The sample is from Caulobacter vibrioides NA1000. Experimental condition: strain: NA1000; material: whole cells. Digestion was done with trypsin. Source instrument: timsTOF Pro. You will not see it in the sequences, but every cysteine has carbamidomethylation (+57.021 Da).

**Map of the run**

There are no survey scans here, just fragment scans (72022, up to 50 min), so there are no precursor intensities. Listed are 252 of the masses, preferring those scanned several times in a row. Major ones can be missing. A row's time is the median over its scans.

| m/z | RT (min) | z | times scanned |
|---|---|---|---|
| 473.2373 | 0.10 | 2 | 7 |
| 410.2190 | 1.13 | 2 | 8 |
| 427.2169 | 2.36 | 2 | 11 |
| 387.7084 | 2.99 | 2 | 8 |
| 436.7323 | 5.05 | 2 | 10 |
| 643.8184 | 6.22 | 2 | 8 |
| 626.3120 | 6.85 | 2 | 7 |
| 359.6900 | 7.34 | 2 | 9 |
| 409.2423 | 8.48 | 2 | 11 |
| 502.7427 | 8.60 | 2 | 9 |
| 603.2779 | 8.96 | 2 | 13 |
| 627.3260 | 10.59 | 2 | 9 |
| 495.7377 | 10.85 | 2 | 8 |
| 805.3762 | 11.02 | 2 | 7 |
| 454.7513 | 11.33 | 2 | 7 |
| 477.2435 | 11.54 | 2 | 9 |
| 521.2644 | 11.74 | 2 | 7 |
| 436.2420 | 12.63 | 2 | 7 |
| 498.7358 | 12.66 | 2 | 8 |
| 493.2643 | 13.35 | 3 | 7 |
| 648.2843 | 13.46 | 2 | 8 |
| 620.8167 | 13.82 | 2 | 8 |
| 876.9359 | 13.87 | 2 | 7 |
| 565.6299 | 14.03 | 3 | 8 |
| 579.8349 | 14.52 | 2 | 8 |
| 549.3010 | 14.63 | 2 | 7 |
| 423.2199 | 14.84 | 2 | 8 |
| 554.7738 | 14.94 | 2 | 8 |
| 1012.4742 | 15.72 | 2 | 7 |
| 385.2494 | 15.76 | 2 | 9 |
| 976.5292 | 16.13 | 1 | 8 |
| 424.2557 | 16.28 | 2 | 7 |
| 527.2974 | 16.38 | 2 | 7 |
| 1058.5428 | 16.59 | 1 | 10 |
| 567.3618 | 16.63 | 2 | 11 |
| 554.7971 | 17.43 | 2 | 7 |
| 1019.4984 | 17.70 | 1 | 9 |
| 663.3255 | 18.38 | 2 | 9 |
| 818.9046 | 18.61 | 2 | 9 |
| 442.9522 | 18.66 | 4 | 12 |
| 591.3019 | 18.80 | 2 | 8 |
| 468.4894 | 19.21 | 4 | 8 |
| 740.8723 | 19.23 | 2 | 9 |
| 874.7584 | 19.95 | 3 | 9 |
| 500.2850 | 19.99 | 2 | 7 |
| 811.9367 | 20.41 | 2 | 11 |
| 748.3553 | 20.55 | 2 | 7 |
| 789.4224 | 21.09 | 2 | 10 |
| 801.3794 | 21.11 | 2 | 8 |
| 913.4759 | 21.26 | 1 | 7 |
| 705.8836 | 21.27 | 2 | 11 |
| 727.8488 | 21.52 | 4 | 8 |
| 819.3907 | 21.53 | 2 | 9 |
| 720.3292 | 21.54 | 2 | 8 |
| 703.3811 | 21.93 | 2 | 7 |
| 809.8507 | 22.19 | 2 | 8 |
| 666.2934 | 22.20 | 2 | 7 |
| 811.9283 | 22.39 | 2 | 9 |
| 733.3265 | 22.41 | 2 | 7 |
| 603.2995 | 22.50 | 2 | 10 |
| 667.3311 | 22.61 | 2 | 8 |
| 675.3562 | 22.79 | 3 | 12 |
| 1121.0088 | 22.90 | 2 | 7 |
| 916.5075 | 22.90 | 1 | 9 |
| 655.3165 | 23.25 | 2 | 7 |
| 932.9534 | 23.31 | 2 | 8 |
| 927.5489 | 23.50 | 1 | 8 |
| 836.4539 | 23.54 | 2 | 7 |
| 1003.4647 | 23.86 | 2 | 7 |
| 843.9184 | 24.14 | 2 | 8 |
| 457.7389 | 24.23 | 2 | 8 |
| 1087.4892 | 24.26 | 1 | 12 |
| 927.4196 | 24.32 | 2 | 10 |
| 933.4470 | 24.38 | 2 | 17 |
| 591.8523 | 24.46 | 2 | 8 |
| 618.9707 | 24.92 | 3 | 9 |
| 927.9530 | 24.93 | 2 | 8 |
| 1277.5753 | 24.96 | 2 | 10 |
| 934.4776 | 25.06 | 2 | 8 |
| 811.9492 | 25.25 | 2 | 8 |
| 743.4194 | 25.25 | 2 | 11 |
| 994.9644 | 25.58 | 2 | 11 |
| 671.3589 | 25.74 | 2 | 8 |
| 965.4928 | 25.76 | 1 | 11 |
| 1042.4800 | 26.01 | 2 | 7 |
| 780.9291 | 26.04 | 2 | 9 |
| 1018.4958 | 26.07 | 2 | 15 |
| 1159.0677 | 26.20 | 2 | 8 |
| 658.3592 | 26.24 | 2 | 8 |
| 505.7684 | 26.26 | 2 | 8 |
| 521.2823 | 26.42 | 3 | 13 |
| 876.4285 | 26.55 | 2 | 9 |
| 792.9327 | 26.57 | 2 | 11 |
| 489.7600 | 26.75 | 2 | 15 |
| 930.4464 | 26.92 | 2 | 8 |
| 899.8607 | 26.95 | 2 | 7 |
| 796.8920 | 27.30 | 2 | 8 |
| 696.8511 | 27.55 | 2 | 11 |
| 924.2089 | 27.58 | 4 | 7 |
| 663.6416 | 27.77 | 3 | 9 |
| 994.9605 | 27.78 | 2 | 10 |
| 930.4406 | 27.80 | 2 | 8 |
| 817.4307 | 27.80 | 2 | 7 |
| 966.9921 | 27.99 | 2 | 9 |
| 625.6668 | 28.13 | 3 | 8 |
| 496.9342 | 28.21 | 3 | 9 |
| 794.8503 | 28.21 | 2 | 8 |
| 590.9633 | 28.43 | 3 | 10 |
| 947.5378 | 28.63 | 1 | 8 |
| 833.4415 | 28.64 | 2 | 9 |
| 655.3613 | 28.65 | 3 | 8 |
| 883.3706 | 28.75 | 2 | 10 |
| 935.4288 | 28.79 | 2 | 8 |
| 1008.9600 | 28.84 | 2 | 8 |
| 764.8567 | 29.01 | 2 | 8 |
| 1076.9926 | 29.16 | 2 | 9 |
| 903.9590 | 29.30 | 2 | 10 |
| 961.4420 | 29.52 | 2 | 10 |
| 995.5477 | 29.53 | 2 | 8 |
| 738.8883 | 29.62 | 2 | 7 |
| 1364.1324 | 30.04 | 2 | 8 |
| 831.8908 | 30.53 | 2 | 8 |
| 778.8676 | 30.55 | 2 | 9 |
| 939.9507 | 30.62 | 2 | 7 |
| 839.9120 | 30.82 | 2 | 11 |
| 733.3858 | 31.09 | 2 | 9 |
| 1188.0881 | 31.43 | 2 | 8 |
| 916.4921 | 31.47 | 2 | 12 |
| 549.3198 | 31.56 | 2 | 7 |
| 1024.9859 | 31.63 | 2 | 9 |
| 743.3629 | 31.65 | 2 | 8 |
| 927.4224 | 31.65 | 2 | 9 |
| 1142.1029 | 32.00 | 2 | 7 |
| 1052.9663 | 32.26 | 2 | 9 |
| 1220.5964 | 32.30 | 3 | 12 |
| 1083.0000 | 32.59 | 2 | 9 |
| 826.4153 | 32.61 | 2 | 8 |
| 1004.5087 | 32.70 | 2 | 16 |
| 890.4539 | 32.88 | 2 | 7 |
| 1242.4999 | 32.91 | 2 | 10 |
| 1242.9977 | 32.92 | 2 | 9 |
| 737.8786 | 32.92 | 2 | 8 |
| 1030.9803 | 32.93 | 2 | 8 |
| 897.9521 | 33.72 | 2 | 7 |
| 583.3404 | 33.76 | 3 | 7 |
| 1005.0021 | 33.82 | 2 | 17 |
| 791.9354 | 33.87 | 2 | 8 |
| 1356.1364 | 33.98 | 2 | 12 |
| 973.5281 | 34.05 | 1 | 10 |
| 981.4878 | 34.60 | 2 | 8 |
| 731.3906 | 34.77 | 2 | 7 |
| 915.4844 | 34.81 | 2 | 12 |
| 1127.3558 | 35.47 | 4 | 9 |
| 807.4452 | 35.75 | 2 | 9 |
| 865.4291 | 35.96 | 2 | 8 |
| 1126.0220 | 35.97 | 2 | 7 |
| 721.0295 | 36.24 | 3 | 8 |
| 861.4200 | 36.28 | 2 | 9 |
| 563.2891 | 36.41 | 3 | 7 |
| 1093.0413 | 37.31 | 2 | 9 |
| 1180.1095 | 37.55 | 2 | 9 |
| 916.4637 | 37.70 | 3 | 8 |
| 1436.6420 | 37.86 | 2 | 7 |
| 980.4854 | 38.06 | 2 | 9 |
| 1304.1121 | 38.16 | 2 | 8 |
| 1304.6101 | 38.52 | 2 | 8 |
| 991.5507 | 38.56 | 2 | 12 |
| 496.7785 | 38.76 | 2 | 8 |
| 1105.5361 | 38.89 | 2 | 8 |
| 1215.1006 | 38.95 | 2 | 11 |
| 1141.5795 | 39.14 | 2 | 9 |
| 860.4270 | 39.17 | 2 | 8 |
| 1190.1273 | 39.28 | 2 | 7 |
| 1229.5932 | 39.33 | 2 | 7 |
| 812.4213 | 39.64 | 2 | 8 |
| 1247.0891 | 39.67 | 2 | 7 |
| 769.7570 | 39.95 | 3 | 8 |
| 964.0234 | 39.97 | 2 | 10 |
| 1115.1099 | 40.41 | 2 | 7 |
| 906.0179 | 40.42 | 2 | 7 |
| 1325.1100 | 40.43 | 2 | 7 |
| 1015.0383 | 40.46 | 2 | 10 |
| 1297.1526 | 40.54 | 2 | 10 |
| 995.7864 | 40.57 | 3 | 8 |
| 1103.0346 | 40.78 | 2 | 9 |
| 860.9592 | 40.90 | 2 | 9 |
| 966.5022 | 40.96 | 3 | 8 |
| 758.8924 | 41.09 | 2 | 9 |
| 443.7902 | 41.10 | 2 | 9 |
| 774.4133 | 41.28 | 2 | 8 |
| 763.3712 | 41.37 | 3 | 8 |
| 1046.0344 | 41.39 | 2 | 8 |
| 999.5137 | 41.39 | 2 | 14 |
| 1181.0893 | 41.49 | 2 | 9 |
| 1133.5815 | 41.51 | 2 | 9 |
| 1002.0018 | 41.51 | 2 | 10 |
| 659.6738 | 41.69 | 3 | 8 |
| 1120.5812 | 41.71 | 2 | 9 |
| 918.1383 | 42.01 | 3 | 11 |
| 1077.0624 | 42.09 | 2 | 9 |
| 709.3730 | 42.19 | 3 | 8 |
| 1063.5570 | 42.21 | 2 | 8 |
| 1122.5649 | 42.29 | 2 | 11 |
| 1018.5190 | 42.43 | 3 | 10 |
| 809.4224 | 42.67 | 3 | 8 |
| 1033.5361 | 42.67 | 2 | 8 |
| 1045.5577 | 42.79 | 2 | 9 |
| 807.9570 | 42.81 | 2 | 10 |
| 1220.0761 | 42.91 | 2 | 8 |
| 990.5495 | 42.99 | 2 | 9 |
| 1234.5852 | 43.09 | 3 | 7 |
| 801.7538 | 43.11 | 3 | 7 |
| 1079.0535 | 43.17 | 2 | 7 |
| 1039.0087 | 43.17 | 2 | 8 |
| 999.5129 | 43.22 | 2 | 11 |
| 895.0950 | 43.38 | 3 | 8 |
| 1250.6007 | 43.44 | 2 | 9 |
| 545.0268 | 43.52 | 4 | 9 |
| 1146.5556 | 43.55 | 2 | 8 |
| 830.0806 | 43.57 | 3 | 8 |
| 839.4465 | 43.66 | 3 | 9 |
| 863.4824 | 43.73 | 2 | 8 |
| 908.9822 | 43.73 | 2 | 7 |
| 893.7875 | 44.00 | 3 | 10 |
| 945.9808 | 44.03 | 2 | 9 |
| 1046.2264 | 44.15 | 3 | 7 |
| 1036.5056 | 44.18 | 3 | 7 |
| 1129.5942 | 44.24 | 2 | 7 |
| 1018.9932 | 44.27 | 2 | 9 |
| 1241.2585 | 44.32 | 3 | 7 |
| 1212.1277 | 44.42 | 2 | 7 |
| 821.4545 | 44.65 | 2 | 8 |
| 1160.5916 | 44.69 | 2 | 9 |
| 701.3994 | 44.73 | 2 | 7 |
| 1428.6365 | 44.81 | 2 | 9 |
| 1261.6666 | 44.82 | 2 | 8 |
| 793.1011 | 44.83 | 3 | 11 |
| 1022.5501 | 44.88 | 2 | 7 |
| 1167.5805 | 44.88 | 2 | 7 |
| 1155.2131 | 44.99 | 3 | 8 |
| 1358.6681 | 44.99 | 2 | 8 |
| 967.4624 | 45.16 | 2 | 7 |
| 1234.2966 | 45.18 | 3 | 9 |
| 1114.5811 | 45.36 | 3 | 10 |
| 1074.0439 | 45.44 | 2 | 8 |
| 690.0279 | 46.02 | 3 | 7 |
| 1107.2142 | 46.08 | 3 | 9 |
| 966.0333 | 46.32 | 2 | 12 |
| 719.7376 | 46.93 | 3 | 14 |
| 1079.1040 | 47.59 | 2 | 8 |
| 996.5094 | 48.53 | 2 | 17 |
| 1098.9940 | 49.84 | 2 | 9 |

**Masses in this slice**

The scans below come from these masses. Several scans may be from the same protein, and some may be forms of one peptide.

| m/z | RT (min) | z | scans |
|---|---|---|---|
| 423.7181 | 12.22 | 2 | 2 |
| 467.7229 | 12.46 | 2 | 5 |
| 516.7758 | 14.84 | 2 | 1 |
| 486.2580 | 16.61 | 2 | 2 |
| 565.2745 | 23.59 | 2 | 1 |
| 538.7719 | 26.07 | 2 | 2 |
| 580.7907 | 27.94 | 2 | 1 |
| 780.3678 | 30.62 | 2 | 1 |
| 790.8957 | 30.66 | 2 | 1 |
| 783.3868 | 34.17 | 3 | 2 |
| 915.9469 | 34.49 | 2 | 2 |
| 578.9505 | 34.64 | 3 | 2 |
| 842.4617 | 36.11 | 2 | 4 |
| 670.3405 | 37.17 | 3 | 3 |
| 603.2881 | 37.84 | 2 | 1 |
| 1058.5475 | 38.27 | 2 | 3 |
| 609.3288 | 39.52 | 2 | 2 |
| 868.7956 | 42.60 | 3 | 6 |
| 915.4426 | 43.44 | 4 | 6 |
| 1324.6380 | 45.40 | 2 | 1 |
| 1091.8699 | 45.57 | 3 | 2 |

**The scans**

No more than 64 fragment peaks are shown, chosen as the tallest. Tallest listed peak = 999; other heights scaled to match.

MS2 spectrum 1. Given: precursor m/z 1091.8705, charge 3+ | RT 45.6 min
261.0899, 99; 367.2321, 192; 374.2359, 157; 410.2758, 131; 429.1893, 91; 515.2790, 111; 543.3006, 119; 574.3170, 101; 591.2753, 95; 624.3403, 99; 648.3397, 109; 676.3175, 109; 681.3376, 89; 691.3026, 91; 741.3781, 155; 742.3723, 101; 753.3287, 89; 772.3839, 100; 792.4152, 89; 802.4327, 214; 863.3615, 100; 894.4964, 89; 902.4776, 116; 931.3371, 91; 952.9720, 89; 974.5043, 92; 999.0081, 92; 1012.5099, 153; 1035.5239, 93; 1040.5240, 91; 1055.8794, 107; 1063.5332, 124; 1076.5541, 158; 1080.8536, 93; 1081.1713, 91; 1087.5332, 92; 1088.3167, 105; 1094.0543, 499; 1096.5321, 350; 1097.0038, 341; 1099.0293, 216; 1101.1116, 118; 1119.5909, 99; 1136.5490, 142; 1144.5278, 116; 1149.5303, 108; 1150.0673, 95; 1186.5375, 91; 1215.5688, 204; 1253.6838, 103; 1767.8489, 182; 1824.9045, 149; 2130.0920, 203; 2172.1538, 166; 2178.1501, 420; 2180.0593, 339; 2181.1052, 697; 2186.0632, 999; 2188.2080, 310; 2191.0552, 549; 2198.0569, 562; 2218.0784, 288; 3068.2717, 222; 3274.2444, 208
Best hit: AAALEMSQGGDIAPGLVADGSWLSSSDLAEAGVK (very likely)
Fragment assignments: 802.4327: y8, 1215.5688: b13, 2130.0920: y22, 1767.8489: b19, 374.2359: y4, 1824.9045: b20, 1063.5332: y11, 1144.5278: b12, 574.3170: y6, 952.9720: y19++

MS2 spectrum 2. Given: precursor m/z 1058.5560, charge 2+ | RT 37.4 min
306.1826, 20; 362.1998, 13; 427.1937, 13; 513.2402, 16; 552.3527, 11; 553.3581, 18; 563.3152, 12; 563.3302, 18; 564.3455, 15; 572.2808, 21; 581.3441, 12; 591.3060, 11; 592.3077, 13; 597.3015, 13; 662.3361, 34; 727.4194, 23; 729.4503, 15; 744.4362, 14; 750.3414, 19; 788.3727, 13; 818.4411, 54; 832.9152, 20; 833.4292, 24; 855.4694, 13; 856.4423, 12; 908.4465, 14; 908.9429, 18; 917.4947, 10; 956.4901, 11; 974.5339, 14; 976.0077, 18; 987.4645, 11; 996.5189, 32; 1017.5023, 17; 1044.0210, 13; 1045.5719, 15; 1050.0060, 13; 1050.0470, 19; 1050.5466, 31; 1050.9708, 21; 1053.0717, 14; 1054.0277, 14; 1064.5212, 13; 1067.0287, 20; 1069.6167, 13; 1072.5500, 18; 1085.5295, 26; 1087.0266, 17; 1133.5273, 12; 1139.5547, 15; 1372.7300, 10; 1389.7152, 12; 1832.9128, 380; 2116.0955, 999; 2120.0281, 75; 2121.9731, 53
Best hit: LGIPAQFQTDAGVGVATQGSAK (near certain)
Fragment assignments: 2116.0955: parent, 1832.9128: y19, 818.4411: y9, 662.3361: y7, 1050.5466: parent-NH3++ M+1, 727.4194: b7, 572.2808: y13-NH3++, 832.9152: y17++, 1050.0470: parent-NH3++, 908.9429: y19-NH3++ M+1, 1045.5719: y12, 908.4465: y19-NH3++, 974.5339: y11, 855.4694: b8, 362.1998: y4, 563.3152: b6-NH3, 1389.7152: y15, 591.3060: y6, 917.4947: y10

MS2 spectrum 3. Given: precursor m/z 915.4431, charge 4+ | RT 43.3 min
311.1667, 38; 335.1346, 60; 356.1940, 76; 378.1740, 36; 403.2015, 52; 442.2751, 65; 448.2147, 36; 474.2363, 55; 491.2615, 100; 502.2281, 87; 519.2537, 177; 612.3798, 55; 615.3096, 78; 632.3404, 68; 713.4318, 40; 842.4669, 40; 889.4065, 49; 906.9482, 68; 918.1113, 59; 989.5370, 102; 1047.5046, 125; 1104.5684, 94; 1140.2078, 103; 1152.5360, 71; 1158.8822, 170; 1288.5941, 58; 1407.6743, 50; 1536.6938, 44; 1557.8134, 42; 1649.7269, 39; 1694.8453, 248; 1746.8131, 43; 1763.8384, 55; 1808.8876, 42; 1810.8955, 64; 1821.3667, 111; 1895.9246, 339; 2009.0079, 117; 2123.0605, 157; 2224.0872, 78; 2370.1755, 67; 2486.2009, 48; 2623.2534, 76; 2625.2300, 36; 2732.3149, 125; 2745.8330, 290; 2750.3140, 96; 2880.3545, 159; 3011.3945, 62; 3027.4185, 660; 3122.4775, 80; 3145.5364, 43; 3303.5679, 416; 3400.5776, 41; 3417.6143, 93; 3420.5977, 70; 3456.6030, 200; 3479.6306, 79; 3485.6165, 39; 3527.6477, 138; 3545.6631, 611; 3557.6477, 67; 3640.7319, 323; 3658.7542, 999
Best hit: LAGNYLFEQHDFTNISNPNEHIDFETGLGLPR (near certain)
Fragment assignments: 3658.7542: parent, 3027.4185: y26, 3545.6631: y31, 3303.5679: y28, 1895.9246: y17, 1694.8453: y15, 3456.6030: y30-H2O, 519.2537: b5, 1158.8822: y30+++, 2880.3545: y25, 2123.0605: y19, 3527.6477: y31-H2O, 1047.5046: y27+++, 2009.0079: y18, 989.5370: y9, 491.2615: a5, 1104.5684: y10, 3417.6143: y29, 502.2281: b5-NH3, 3122.4775: y27-H2O, 2224.0872: y20, 615.3096: b6-NH3, 2623.2534: y23, 356.1940: b4, 632.3404: b6, 442.2751: y4, 335.1346: internal GNY, 1288.5941: b11, 612.3798: y6, 1763.8384: b15, 2486.2009: y22, 1536.6938: b13, 1746.8131: b15-NH3, 1808.8876: y16, 3400.5776: y29-NH3, 842.4669: y8, 713.4318: y7

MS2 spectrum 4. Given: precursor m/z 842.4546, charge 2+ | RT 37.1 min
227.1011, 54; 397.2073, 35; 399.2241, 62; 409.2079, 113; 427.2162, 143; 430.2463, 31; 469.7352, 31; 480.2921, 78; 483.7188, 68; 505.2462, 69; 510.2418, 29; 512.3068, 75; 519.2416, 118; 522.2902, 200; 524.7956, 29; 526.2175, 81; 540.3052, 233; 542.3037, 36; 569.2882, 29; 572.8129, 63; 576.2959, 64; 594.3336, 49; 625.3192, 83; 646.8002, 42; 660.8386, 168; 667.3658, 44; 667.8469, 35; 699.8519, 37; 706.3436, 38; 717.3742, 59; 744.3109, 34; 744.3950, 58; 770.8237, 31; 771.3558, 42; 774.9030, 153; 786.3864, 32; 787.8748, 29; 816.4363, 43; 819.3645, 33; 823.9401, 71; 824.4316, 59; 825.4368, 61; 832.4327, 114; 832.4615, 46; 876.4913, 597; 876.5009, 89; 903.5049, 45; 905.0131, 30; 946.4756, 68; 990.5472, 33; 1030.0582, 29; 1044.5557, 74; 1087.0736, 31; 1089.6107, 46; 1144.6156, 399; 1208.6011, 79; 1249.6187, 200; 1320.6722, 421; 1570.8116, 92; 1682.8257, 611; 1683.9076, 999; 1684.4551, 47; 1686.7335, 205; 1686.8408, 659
Best hit: IPESLPGSAGYIAGVPR (very likely)
Fragment assignments: 1683.9076: parent, 1144.6156: y12, 540.3052: b5, 522.2902: b5-H2O, 427.2162: b4, 409.2079: b4-H2O, 1570.8116: y16, 512.3068: a5, 572.8129: y12++, 399.2241: a4, 832.4615: y8, 903.5049: y9, 990.5472: y10
Likely also present: LTAYHEGGHAIVALNVPLADPVHK, 3+, precursor 841.46. Ions: 480.2921: y4, 876.4913: y8, 1089.6107: y10, 1320.6722: b13

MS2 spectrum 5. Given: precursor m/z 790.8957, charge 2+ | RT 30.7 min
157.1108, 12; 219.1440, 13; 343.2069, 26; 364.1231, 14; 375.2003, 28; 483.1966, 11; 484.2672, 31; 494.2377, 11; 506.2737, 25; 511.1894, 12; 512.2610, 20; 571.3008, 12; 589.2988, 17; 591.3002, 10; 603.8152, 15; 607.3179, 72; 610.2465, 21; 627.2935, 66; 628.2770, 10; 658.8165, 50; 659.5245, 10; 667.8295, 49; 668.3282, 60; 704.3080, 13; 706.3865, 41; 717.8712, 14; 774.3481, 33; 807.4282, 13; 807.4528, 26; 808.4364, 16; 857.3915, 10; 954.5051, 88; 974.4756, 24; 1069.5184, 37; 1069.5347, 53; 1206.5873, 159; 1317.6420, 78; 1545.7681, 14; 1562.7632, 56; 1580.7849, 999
Best hit: FVQHDFTVTYAPR (near certain)
Fragment assignments: 1580.7849: parent, 1206.5873: y10, 954.5051: y8, 1317.6420: y11-NH3, 607.3179: y5, 627.2935: b5, 668.3282: y11++ M+1, 1069.5347: y9, 658.8165: y11-H2O++, 667.8295: y11++, 706.3865: y6, 774.3481: b6, 484.2672: a4, 375.2003: b3, 343.2069: y3, 506.2737: y4, 974.4756: b8, 512.2610: b4, 589.2988: y5-H2O, 807.4282: y7, 857.3915: b7-H2O

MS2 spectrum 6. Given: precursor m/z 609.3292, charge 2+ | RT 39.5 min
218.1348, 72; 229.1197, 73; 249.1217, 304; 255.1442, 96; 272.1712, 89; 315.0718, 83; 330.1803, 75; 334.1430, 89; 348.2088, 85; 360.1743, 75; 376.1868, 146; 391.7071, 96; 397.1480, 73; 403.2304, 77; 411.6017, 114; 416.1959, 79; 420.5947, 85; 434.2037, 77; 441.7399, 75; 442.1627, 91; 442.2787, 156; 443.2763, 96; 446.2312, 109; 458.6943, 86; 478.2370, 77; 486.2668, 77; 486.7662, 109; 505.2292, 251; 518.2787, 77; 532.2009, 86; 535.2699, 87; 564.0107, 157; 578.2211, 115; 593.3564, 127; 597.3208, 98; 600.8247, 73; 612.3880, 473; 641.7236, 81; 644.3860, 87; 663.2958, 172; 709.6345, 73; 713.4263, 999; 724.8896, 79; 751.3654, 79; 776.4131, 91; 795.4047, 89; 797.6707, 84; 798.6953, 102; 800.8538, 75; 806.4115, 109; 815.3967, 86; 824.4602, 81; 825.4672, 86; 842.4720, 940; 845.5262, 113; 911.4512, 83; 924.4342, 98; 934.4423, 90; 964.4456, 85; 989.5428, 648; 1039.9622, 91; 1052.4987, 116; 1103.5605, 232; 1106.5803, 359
Compared with scan 3, this peptide measures about 2441.10 Da lighter. The peaks in common include scan 3's y4, y6, y7, y8 and y9.
Best hit: IDFETGLGLPR (near certain)
Fragment assignments: 713.4263: y7, 842.4720: y8, 989.5428: y9, 612.3880: y6, 505.2292: b4, 663.2958: b6, 442.2787: y4, 376.1868: b3, 486.7662: y9-NH3++, 255.1442: y2-NH3, 272.1712: y2, 815.3967: b8-H2O, 825.4672: y8-H2O M+1, 348.2088: y7-H2O++, 824.4602: y8-H2O, 486.2668: y9-H2O++, 229.1197: b2, 600.8247: parent-NH3++

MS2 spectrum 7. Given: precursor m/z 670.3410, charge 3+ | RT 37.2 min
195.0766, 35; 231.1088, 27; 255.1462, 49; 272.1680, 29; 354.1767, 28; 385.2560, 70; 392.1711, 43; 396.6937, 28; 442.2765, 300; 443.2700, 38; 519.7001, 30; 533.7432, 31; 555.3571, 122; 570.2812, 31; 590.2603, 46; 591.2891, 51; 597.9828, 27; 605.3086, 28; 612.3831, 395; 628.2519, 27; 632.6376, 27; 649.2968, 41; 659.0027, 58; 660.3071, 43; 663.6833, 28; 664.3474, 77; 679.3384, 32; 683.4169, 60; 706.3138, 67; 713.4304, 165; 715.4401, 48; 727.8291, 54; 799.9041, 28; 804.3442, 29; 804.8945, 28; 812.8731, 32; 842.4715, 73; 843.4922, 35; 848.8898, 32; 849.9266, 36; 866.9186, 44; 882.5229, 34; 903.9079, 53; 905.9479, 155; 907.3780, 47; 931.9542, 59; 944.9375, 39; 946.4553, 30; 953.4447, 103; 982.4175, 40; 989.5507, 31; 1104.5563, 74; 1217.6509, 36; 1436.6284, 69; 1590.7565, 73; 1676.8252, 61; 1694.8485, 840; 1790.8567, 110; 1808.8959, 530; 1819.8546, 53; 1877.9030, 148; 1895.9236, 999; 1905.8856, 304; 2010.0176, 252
Relative to scan 6, this peptide measures about 791.36 Da heavier. The peaks in common include that scan's y2, y4, y6, y7, y8 and y9.
Best hit: ISNPNEHIDFETGLGLPR (near certain)
Fragment assignments: 1895.9236: y17, 1694.8485: y15, 1808.8959: y16, 612.3831: y6, 442.2765: y4, 713.4304: y7, 1877.9030: y17-H2O, 555.3571: y5, 1104.5563: y10, 842.4715: y8, 385.2560: y3, 1436.6284: b13-H2O, 706.3138: internal PNEHID, 1676.8252: y15-H2O, 727.8291: b13++, 591.2891: internal PNEHI, 255.1462: y2-NH3, 1217.6509: y11, 812.8731: b15++, 989.5507: y9, 272.1680: y2

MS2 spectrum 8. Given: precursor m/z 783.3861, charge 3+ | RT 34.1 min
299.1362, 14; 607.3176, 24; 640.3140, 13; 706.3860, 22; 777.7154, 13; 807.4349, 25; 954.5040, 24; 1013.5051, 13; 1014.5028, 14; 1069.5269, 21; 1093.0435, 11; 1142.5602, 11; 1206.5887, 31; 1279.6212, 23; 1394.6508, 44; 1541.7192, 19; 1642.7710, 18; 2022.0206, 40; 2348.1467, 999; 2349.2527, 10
Against scan 5, the neutral mass is about 767.36 Da heavier. The peaks in common include that scan's y5, y6, y7, y8, y9 and y10. Shifted by that mass: scan 5's b3 to 1142.5602 (b9 here), b4 to 1279.6212 (b10 here), b5 to 1394.6508 (b11 here), b6 to 1541.7192 (b12 here).
Best hit: YYSTRPFVQHDFTVTYAPR (near certain)
Fragment assignments: 2348.1467: parent, 1394.6508: b11, 2022.0206: y17, 1206.5887: y10, 807.4349: y7, 954.5040: y8, 607.3176: y5, 1279.6212: b10, 706.3860: y6, 1069.5269: y9, 1541.7192: b12, 1642.7710: b13, 1014.5028: b8, 299.1362: a2, 777.7154: parent-NH3+++, 640.3140: b10++, 1142.5602: b9, 1093.0435: y18++

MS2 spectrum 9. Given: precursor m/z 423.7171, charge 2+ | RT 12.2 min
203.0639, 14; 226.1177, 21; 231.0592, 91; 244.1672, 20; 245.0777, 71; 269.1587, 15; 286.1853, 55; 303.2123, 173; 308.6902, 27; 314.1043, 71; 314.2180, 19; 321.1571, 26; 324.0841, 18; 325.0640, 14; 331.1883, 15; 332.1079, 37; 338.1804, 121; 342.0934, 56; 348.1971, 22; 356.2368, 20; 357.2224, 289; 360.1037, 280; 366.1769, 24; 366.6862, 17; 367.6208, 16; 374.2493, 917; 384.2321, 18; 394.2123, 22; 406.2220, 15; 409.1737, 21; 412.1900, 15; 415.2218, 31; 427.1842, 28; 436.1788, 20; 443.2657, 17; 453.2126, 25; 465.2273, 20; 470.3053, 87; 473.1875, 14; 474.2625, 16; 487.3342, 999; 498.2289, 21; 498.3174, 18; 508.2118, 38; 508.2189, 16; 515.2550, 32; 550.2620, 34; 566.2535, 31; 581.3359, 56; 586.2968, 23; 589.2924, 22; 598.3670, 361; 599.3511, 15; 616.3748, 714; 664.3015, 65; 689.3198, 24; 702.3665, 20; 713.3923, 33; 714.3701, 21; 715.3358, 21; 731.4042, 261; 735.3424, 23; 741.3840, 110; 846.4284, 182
Best hit: unidentified

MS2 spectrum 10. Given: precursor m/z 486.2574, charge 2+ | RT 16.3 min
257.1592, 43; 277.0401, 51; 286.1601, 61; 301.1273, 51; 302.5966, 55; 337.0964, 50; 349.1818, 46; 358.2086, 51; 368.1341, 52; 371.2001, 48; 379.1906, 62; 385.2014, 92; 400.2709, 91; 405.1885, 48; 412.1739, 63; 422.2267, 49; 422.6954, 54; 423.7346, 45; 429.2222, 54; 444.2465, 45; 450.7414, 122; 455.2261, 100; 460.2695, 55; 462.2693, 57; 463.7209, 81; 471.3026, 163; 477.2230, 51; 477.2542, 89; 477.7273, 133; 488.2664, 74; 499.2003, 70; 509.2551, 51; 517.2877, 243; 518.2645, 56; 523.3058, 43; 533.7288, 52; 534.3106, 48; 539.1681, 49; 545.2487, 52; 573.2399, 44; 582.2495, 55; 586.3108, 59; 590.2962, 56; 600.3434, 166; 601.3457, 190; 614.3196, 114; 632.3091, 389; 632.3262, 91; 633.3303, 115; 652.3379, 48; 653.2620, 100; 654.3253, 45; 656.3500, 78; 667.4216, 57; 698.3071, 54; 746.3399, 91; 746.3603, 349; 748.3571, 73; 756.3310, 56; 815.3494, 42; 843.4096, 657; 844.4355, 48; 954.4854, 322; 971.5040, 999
Best hit: AGGWEAPKR (very likely)
Fragment assignments: 971.5040: parent, 600.3434: y5, 471.3026: y4, 450.7414: y8++, 385.2014: y6-NH3++, 400.2709: y3, 477.2542: parent-H2O++, 422.2267: y7++

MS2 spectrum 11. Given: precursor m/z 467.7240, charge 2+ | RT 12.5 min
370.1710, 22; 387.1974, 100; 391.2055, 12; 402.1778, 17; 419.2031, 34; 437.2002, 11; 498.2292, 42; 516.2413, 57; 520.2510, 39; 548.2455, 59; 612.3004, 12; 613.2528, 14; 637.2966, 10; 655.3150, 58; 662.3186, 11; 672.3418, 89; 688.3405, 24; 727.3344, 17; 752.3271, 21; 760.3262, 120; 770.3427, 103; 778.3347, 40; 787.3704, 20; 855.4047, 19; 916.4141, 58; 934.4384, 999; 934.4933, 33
Best hit: FDREPDR (near certain)
Fragment assignments: 934.4384: parent, 760.3262: b6, 770.3427: y6-NH3, 387.1974: y3, 672.3418: y5, 548.2455: b4, 655.3150: y5-NH3, 516.2413: y4, 498.2292: y4-H2O, 520.2510: a4, 419.2031: b3, 370.1710: y3-NH3, 787.3704: y6, 402.1778: b3-NH3, 391.2055: a3

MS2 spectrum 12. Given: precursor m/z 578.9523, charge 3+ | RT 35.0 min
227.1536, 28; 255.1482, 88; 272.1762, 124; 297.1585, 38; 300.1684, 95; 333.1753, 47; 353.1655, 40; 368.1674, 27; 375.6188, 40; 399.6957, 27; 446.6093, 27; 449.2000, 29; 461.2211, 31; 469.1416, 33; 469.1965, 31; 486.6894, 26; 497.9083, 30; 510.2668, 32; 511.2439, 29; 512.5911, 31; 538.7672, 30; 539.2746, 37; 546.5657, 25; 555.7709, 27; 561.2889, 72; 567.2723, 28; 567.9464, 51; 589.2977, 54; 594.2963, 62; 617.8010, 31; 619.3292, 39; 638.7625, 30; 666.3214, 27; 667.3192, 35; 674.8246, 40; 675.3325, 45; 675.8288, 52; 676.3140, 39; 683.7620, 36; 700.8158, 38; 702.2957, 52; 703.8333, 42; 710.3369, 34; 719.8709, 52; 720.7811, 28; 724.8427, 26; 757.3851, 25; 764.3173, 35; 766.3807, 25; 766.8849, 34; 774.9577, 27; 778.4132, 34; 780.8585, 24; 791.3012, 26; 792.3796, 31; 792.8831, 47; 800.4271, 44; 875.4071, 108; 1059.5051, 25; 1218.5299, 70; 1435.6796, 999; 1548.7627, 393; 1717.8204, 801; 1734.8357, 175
Best hit: WLSNGTRPFDIDDAK (near certain)
Fragment assignments: 1435.6796: y13, 1548.7627: y14, 1734.8357: parent, 272.1762: a2, 300.1684: b2, 561.2889: y5, 589.2977: y10++, 675.8288: y12++ M+2, 333.1753: y3, 675.3325: y12++ M+1, 674.8246: y12++, 676.3140: y6, 766.8849: y14-NH3++ M+1, 617.8010: y11++, 538.7672: y9++, 399.6957: b7-NH3++, 666.3214: y12-NH3++, 766.3807: y14-NH3++, 1059.5051: y9-NH3

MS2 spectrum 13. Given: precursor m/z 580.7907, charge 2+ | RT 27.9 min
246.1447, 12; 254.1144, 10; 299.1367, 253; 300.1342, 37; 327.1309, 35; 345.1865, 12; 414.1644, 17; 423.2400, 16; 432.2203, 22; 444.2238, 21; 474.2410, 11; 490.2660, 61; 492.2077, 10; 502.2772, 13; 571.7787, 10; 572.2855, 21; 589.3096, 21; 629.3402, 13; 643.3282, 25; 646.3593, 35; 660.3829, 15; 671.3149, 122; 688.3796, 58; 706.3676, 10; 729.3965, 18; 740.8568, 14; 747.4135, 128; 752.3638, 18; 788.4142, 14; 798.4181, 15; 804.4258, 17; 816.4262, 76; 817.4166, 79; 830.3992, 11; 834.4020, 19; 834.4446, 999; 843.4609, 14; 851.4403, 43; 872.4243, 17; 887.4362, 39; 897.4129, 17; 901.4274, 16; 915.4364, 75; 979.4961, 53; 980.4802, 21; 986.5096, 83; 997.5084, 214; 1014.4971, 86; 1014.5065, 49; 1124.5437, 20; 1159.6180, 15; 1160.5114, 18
Best hit: YYSTRPFVQ (near certain)
Fragment assignments: 834.4446: y7, 299.1367: a2, 997.5084: y8, 747.4135: y6, 671.3149: b5, 986.5096: a8, 817.4166: y7-NH3, 816.4262: y7-H2O, 915.4364: b7, 490.2660: y4, 979.4961: y8-H2O, 1014.5065: b8, 887.4362: a7, 646.3593: y5, 327.1309: b2, 980.4802: y8-NH3, 729.3965: y6-H2O, 897.4129: b7-H2O, 414.1644: b3, 502.2772: internal TRPF, 629.3402: y5-NH3, 345.1865: internal STR, 246.1447: y2, 571.7787: parent-H2O++

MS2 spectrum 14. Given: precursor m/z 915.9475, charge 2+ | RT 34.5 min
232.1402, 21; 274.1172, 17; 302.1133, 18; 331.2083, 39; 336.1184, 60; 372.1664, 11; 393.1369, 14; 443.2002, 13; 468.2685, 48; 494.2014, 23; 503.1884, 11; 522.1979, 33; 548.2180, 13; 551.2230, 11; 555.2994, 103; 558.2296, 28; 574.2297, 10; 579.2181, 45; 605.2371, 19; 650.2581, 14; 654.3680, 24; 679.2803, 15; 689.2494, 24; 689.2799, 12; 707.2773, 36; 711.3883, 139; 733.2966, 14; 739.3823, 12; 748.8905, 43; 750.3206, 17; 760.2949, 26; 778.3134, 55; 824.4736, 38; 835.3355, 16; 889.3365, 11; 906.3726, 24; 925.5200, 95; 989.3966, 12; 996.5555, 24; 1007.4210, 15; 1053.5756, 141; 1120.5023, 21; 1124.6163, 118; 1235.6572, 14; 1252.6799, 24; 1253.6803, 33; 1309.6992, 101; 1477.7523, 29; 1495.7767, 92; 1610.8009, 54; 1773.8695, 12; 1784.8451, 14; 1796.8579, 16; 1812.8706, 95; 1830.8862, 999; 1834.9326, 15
Best hit: GYDWGQAGATLGVSHVGR (near certain)
Fragment assignments: 1830.8862: parent, 1053.5756: y11, 711.3883: y7, 1124.6163: y12, 555.2994: y5, 1309.6992: y14, 925.5200: y9, 1495.7767: y15, 336.1184: b3, 778.3134: b7, 1610.8009: y16, 468.2685: y4, 579.2181: b5, 331.2083: y3, 824.4736: y8, 707.2773: b6, 522.1979: b4, 1253.6803: y13 M+1, 1477.7523: y15-H2O, 1252.6799: y13, 906.3726: b9, 996.5555: y10, 654.3680: y6, 494.2014: a4, 232.1402: y2, 1120.5023: b11, 302.1133: internal DW, 274.1172: internal DW-CO, 750.3206: a7, 835.3355: b8, 679.2803: a6, 1007.4210: b10, 1235.6572: y13-NH3, 443.2002: internal WGQA, 739.3823: y15-H2O++, 1773.8695: y17, 551.2230: a5, 372.1664: internal WGQ

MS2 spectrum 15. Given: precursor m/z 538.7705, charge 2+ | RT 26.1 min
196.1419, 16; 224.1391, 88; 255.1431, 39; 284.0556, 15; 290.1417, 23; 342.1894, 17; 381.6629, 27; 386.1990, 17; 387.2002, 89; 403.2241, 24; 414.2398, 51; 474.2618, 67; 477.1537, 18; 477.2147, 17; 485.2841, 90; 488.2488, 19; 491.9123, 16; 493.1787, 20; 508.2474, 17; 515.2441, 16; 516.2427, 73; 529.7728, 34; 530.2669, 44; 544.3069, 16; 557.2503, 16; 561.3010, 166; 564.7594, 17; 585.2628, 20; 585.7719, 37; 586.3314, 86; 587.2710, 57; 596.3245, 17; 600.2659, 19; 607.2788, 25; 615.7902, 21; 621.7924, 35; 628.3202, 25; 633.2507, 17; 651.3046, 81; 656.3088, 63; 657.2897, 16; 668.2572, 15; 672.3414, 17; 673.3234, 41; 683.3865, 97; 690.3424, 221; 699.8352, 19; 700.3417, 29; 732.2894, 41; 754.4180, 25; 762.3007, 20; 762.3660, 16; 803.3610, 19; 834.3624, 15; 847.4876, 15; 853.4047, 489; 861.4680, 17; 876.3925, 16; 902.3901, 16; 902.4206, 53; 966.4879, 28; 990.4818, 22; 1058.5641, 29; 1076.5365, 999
Best hit: unidentified

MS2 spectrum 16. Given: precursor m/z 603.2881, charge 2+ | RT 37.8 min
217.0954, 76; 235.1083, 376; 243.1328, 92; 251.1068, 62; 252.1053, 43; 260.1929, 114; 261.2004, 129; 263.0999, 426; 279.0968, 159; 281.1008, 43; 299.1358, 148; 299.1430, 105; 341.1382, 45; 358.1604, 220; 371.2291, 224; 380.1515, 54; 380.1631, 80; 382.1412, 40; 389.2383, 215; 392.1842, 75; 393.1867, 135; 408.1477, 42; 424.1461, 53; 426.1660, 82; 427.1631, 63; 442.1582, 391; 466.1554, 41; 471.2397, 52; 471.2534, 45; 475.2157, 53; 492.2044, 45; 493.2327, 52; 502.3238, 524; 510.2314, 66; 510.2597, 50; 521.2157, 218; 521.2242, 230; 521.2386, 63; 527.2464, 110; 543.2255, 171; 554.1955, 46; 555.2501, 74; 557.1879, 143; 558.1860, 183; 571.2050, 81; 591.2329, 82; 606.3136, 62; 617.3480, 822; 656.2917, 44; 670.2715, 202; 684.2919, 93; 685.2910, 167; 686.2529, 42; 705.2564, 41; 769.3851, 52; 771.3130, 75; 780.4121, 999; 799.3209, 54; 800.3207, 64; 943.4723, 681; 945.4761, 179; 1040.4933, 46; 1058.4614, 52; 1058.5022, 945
Best hit: FDYYDIEIK (near certain)
Fragment assignments: 780.4121: y6, 1058.5022: y8, 617.3480: y5, 943.4723: y7, 502.3238: y4, 263.0999: b2, 442.1582: internal DYY, 235.1083: a2, 521.2242: internal YDIE, 371.2291: y3-H2O, 358.1604: internal DIE, 389.2383: y3, 279.0968: internal DY, 557.1879: internal DYYD, 260.1929: y2, 243.1328: internal IE, 426.1660: b3, 521.2386: y8-NH3++, 799.3209: b6-H2O, 1040.4933: y8-H2O, 408.1477: b3-H2O, 686.2529: b5-H2O

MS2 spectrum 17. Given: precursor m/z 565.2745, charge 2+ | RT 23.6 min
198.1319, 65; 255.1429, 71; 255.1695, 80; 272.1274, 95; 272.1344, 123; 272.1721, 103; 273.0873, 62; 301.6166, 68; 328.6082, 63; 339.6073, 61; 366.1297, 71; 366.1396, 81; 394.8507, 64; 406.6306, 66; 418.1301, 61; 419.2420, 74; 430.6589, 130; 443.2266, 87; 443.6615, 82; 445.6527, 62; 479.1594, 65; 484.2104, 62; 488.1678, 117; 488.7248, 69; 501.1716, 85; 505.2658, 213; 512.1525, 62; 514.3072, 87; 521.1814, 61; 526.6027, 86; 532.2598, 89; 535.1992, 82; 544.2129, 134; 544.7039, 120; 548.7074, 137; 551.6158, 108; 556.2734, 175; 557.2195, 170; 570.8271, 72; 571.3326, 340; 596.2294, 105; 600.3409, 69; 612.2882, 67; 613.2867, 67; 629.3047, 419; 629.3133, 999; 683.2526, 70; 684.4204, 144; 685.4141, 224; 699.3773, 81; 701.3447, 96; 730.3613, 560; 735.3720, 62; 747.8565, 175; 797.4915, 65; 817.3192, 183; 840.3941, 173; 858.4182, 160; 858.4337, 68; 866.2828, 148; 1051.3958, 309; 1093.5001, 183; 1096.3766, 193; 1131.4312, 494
Best hit: GDVQTPGWNR (very likely)
Fragment assignments: 629.3133: y5, 730.3613: y6, 858.4182: y7, 272.1344: y2-NH3, 532.2598: y4, 612.2882: y5-NH3

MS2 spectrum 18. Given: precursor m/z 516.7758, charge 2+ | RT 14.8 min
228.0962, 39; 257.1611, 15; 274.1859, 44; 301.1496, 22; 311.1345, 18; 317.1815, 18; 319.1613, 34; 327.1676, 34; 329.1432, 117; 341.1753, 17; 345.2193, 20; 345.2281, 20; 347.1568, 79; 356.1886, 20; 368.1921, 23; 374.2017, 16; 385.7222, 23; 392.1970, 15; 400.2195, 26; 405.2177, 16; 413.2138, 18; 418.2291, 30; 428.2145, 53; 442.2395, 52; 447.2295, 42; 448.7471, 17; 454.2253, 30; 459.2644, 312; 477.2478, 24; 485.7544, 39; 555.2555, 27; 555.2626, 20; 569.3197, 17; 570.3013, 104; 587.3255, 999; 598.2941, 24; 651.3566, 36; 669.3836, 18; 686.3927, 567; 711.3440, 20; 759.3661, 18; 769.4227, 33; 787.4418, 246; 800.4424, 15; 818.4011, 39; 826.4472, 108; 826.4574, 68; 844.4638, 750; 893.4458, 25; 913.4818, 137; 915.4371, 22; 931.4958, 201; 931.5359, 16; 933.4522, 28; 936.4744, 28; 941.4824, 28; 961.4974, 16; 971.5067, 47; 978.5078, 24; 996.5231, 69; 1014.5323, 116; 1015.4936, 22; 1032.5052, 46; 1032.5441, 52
Best hit: TSGTVQNAVR (near certain)
Fragment assignments: 587.3255: y5, 844.4638: y8, 686.3927: y6, 459.2644: y4, 787.4418: y7, 931.4958: y9, 913.4818: y9-H2O, 329.1432: b4-H2O, 570.3013: y5-NH3, 347.1568: b4, 826.4574: y8-H2O, 428.2145: b5-H2O, 1032.5441: parent, 442.2395: y4-NH3, 274.1859: y2, 228.0962: b3-H2O, 319.1613: a4, 769.4227: y7-H2O, 345.2281: y3, 413.2138: internal VQNA, 759.3661: b8, 257.1611: y2-NH3

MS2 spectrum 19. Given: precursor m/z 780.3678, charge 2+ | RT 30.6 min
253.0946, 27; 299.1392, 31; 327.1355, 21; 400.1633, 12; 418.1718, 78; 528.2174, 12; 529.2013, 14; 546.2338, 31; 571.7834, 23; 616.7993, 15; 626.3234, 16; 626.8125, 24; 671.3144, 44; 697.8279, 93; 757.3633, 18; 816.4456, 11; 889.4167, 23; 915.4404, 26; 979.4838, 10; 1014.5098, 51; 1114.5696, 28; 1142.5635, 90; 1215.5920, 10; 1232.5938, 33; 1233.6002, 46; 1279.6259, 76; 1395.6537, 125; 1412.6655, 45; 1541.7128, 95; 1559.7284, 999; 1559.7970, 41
Against scan 13, the neutral mass is about 399.15 Da heavier. Recurring here: that scan's b2, b5, b7 and b8. Moved by the same mass: scan 13's y4 to 889.4167 (y7 here), y7 to 1233.6002 (y10 here).
Best hit: YYSTRPFVQHDF (near certain)
Fragment assignments: 1559.7284: parent, 697.8279: b11++, 1142.5635: b9, 418.1718: y3, 1279.6259: b10, 1014.5098: b8, 1233.6002: y10, 671.3144: b5, 299.1392: a2, 546.2338: y4, 1114.5696: a9, 915.4404: b7, 889.4167: y7, 571.7834: b9++, 327.1355: b2, 529.2013: y4-NH3, 400.1633: y3-H2O, 528.2174: y4-H2O, 1215.5920: y10-H2O

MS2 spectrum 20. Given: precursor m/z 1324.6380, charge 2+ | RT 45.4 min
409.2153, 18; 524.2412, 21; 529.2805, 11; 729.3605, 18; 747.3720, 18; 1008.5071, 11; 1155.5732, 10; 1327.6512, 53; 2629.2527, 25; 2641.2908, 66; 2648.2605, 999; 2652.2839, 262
Best hit: IGGTASGTTPAYGMIDFIQGSVN[+0.9840]YAR (toss-up)
Fragment assignments: 2648.2605: parent, 524.2412: y4, 409.2153: y3, 1008.5071: y9, 1155.5732: y10

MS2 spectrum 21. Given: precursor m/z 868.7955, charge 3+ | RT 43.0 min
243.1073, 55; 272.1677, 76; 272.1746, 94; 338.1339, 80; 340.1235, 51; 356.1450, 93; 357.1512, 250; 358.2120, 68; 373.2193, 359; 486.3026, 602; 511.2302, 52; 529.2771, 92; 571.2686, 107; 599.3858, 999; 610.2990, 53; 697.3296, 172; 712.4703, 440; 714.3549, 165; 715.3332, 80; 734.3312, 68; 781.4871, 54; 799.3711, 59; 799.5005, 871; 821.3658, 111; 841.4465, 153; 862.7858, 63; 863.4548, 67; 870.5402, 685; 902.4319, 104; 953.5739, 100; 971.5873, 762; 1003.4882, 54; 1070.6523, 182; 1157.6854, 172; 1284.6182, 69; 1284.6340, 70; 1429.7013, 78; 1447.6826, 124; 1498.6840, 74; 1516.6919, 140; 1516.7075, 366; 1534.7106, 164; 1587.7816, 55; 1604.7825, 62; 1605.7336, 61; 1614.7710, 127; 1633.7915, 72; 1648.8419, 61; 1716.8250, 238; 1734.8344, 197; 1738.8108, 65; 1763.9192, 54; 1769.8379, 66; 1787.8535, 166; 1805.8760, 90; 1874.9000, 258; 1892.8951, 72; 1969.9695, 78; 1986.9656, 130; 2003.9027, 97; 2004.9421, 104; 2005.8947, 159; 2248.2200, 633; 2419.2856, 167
Best hit: NAGNPFLKPEESYSVTASLIITPR (near certain)
Fragment assignments: 599.3858: y5, 799.5005: y7, 971.5873: y9, 870.5402: y8, 2248.2200: y20, 486.3026: y4, 712.4703: y6, 1516.7075: b14-H2O, 373.2193: y3, 1874.9000: b18-H2O, 357.1512: b4, 1716.8250: b16-H2O, 1734.8344: b16, 1070.6523: y10, 1157.6854: y11, 697.3296: b7-NH3, 2419.2856: y22, 1787.8535: b17-H2O, 714.3549: b7, 1534.7106: b14, 1447.6826: b13, 953.5739: y9-H2O, 272.1746: y2, 356.1450: internal PEE, 1805.8760: b17, 715.3332: b13-H2O++, 338.1339: internal SYS, 1633.7915: b15, 1892.8951: b18, 1284.6182: b12, 358.2120: internal PFL, 862.7858: parent-H2O+++, 1648.8419: y15-NH3, 243.1073: b3, 781.4871: y7-H2O, 1003.4882: b19++, 340.1235: b4-NH3

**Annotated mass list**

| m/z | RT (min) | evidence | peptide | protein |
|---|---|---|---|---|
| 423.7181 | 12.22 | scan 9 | not assigned | - |
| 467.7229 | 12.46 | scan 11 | FDREPDR | chvT |
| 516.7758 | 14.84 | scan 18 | TSGTVQNAVR | TonB dependent receptor (A0A0H3C9W4) |
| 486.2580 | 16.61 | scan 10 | AGGWEAPKR | Beta-glucosidase (A0A0H3C8F1) |
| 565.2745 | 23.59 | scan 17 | GDVQTPGWNR | TonB dependent receptor (A0A0H3C9W4) |
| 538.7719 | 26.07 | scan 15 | not assigned | - |
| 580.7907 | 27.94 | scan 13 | YYSTRPFVQ | chvT |
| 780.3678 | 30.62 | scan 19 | YYSTRPFVQHDF | chvT |
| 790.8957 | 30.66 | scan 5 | FVQHDFTVTYAPR | chvT |
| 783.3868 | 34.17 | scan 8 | YYSTRPFVQHDFTVTYAPR | chvT |
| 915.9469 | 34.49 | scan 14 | GYDWGQAGATLGVSHVGR | TonB dependent receptor (A0A0H3C9W4) |
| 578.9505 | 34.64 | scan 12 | WLSNGTRPFDIDDAK | chvT |
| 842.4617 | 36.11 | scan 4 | IPESLPGSAGYIAGVPR | Beta-glucosidase (A0A0H3C8F1) |
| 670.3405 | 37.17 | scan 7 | ISNPNEHIDFETGLGLPR | chvT |
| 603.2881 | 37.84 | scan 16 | FDYYDIEIK | chvT |
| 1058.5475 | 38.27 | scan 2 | LGIPAQFQTDAGVGVATQGSAK | Beta-glucosidase (A0A0H3C8F1) |
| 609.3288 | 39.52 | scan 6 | IDFETGLGLPR | chvT |
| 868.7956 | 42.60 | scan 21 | NAGNPFLKPEESYSVTASLIITPR | chvT |
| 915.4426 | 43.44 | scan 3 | LAGNYLFEQHDFTNISNPNEHIDFETGLGLPR | chvT |
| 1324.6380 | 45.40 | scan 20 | IGGTASGTTPAYGMIDFIQGSVN[+0.9840]YAR (uncertain) | chvT, if the peptide is right |
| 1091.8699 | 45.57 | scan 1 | AAALEMSQGGDIAPGLVADGSWLSSSDLAEAGVK | TonB dependent receptor (A0A0H3C9W4) |

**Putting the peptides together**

- Scans 1, 14, 17 and 18: 4 peptides of TonB dependent receptor (CCNA_02743, A0A0H3C9W4). These scans cover residues 261-270, 555-588 and 714-741 of its 802 residues.
- Scans 2, 4 and 10: 3 peptides of Beta-glucosidase (CCNA_01019, A0A0H3C8F1). These scans cover residues 84-122 and 676-684 of its 758 residues.
- Scans 3, 5, 6, 7, 8, 11, 12, 13, 16, 19 and 21: 11 peptides of TonB-dependent outer membrane receptor ChvT (chvT, A0A0H3CCA6). These scans cover residues 820-843, 852-860, 948-979, 1007-1021, 1031-1049 and 1062-1068 of its 1093 residues. Scan 20 may belong here too.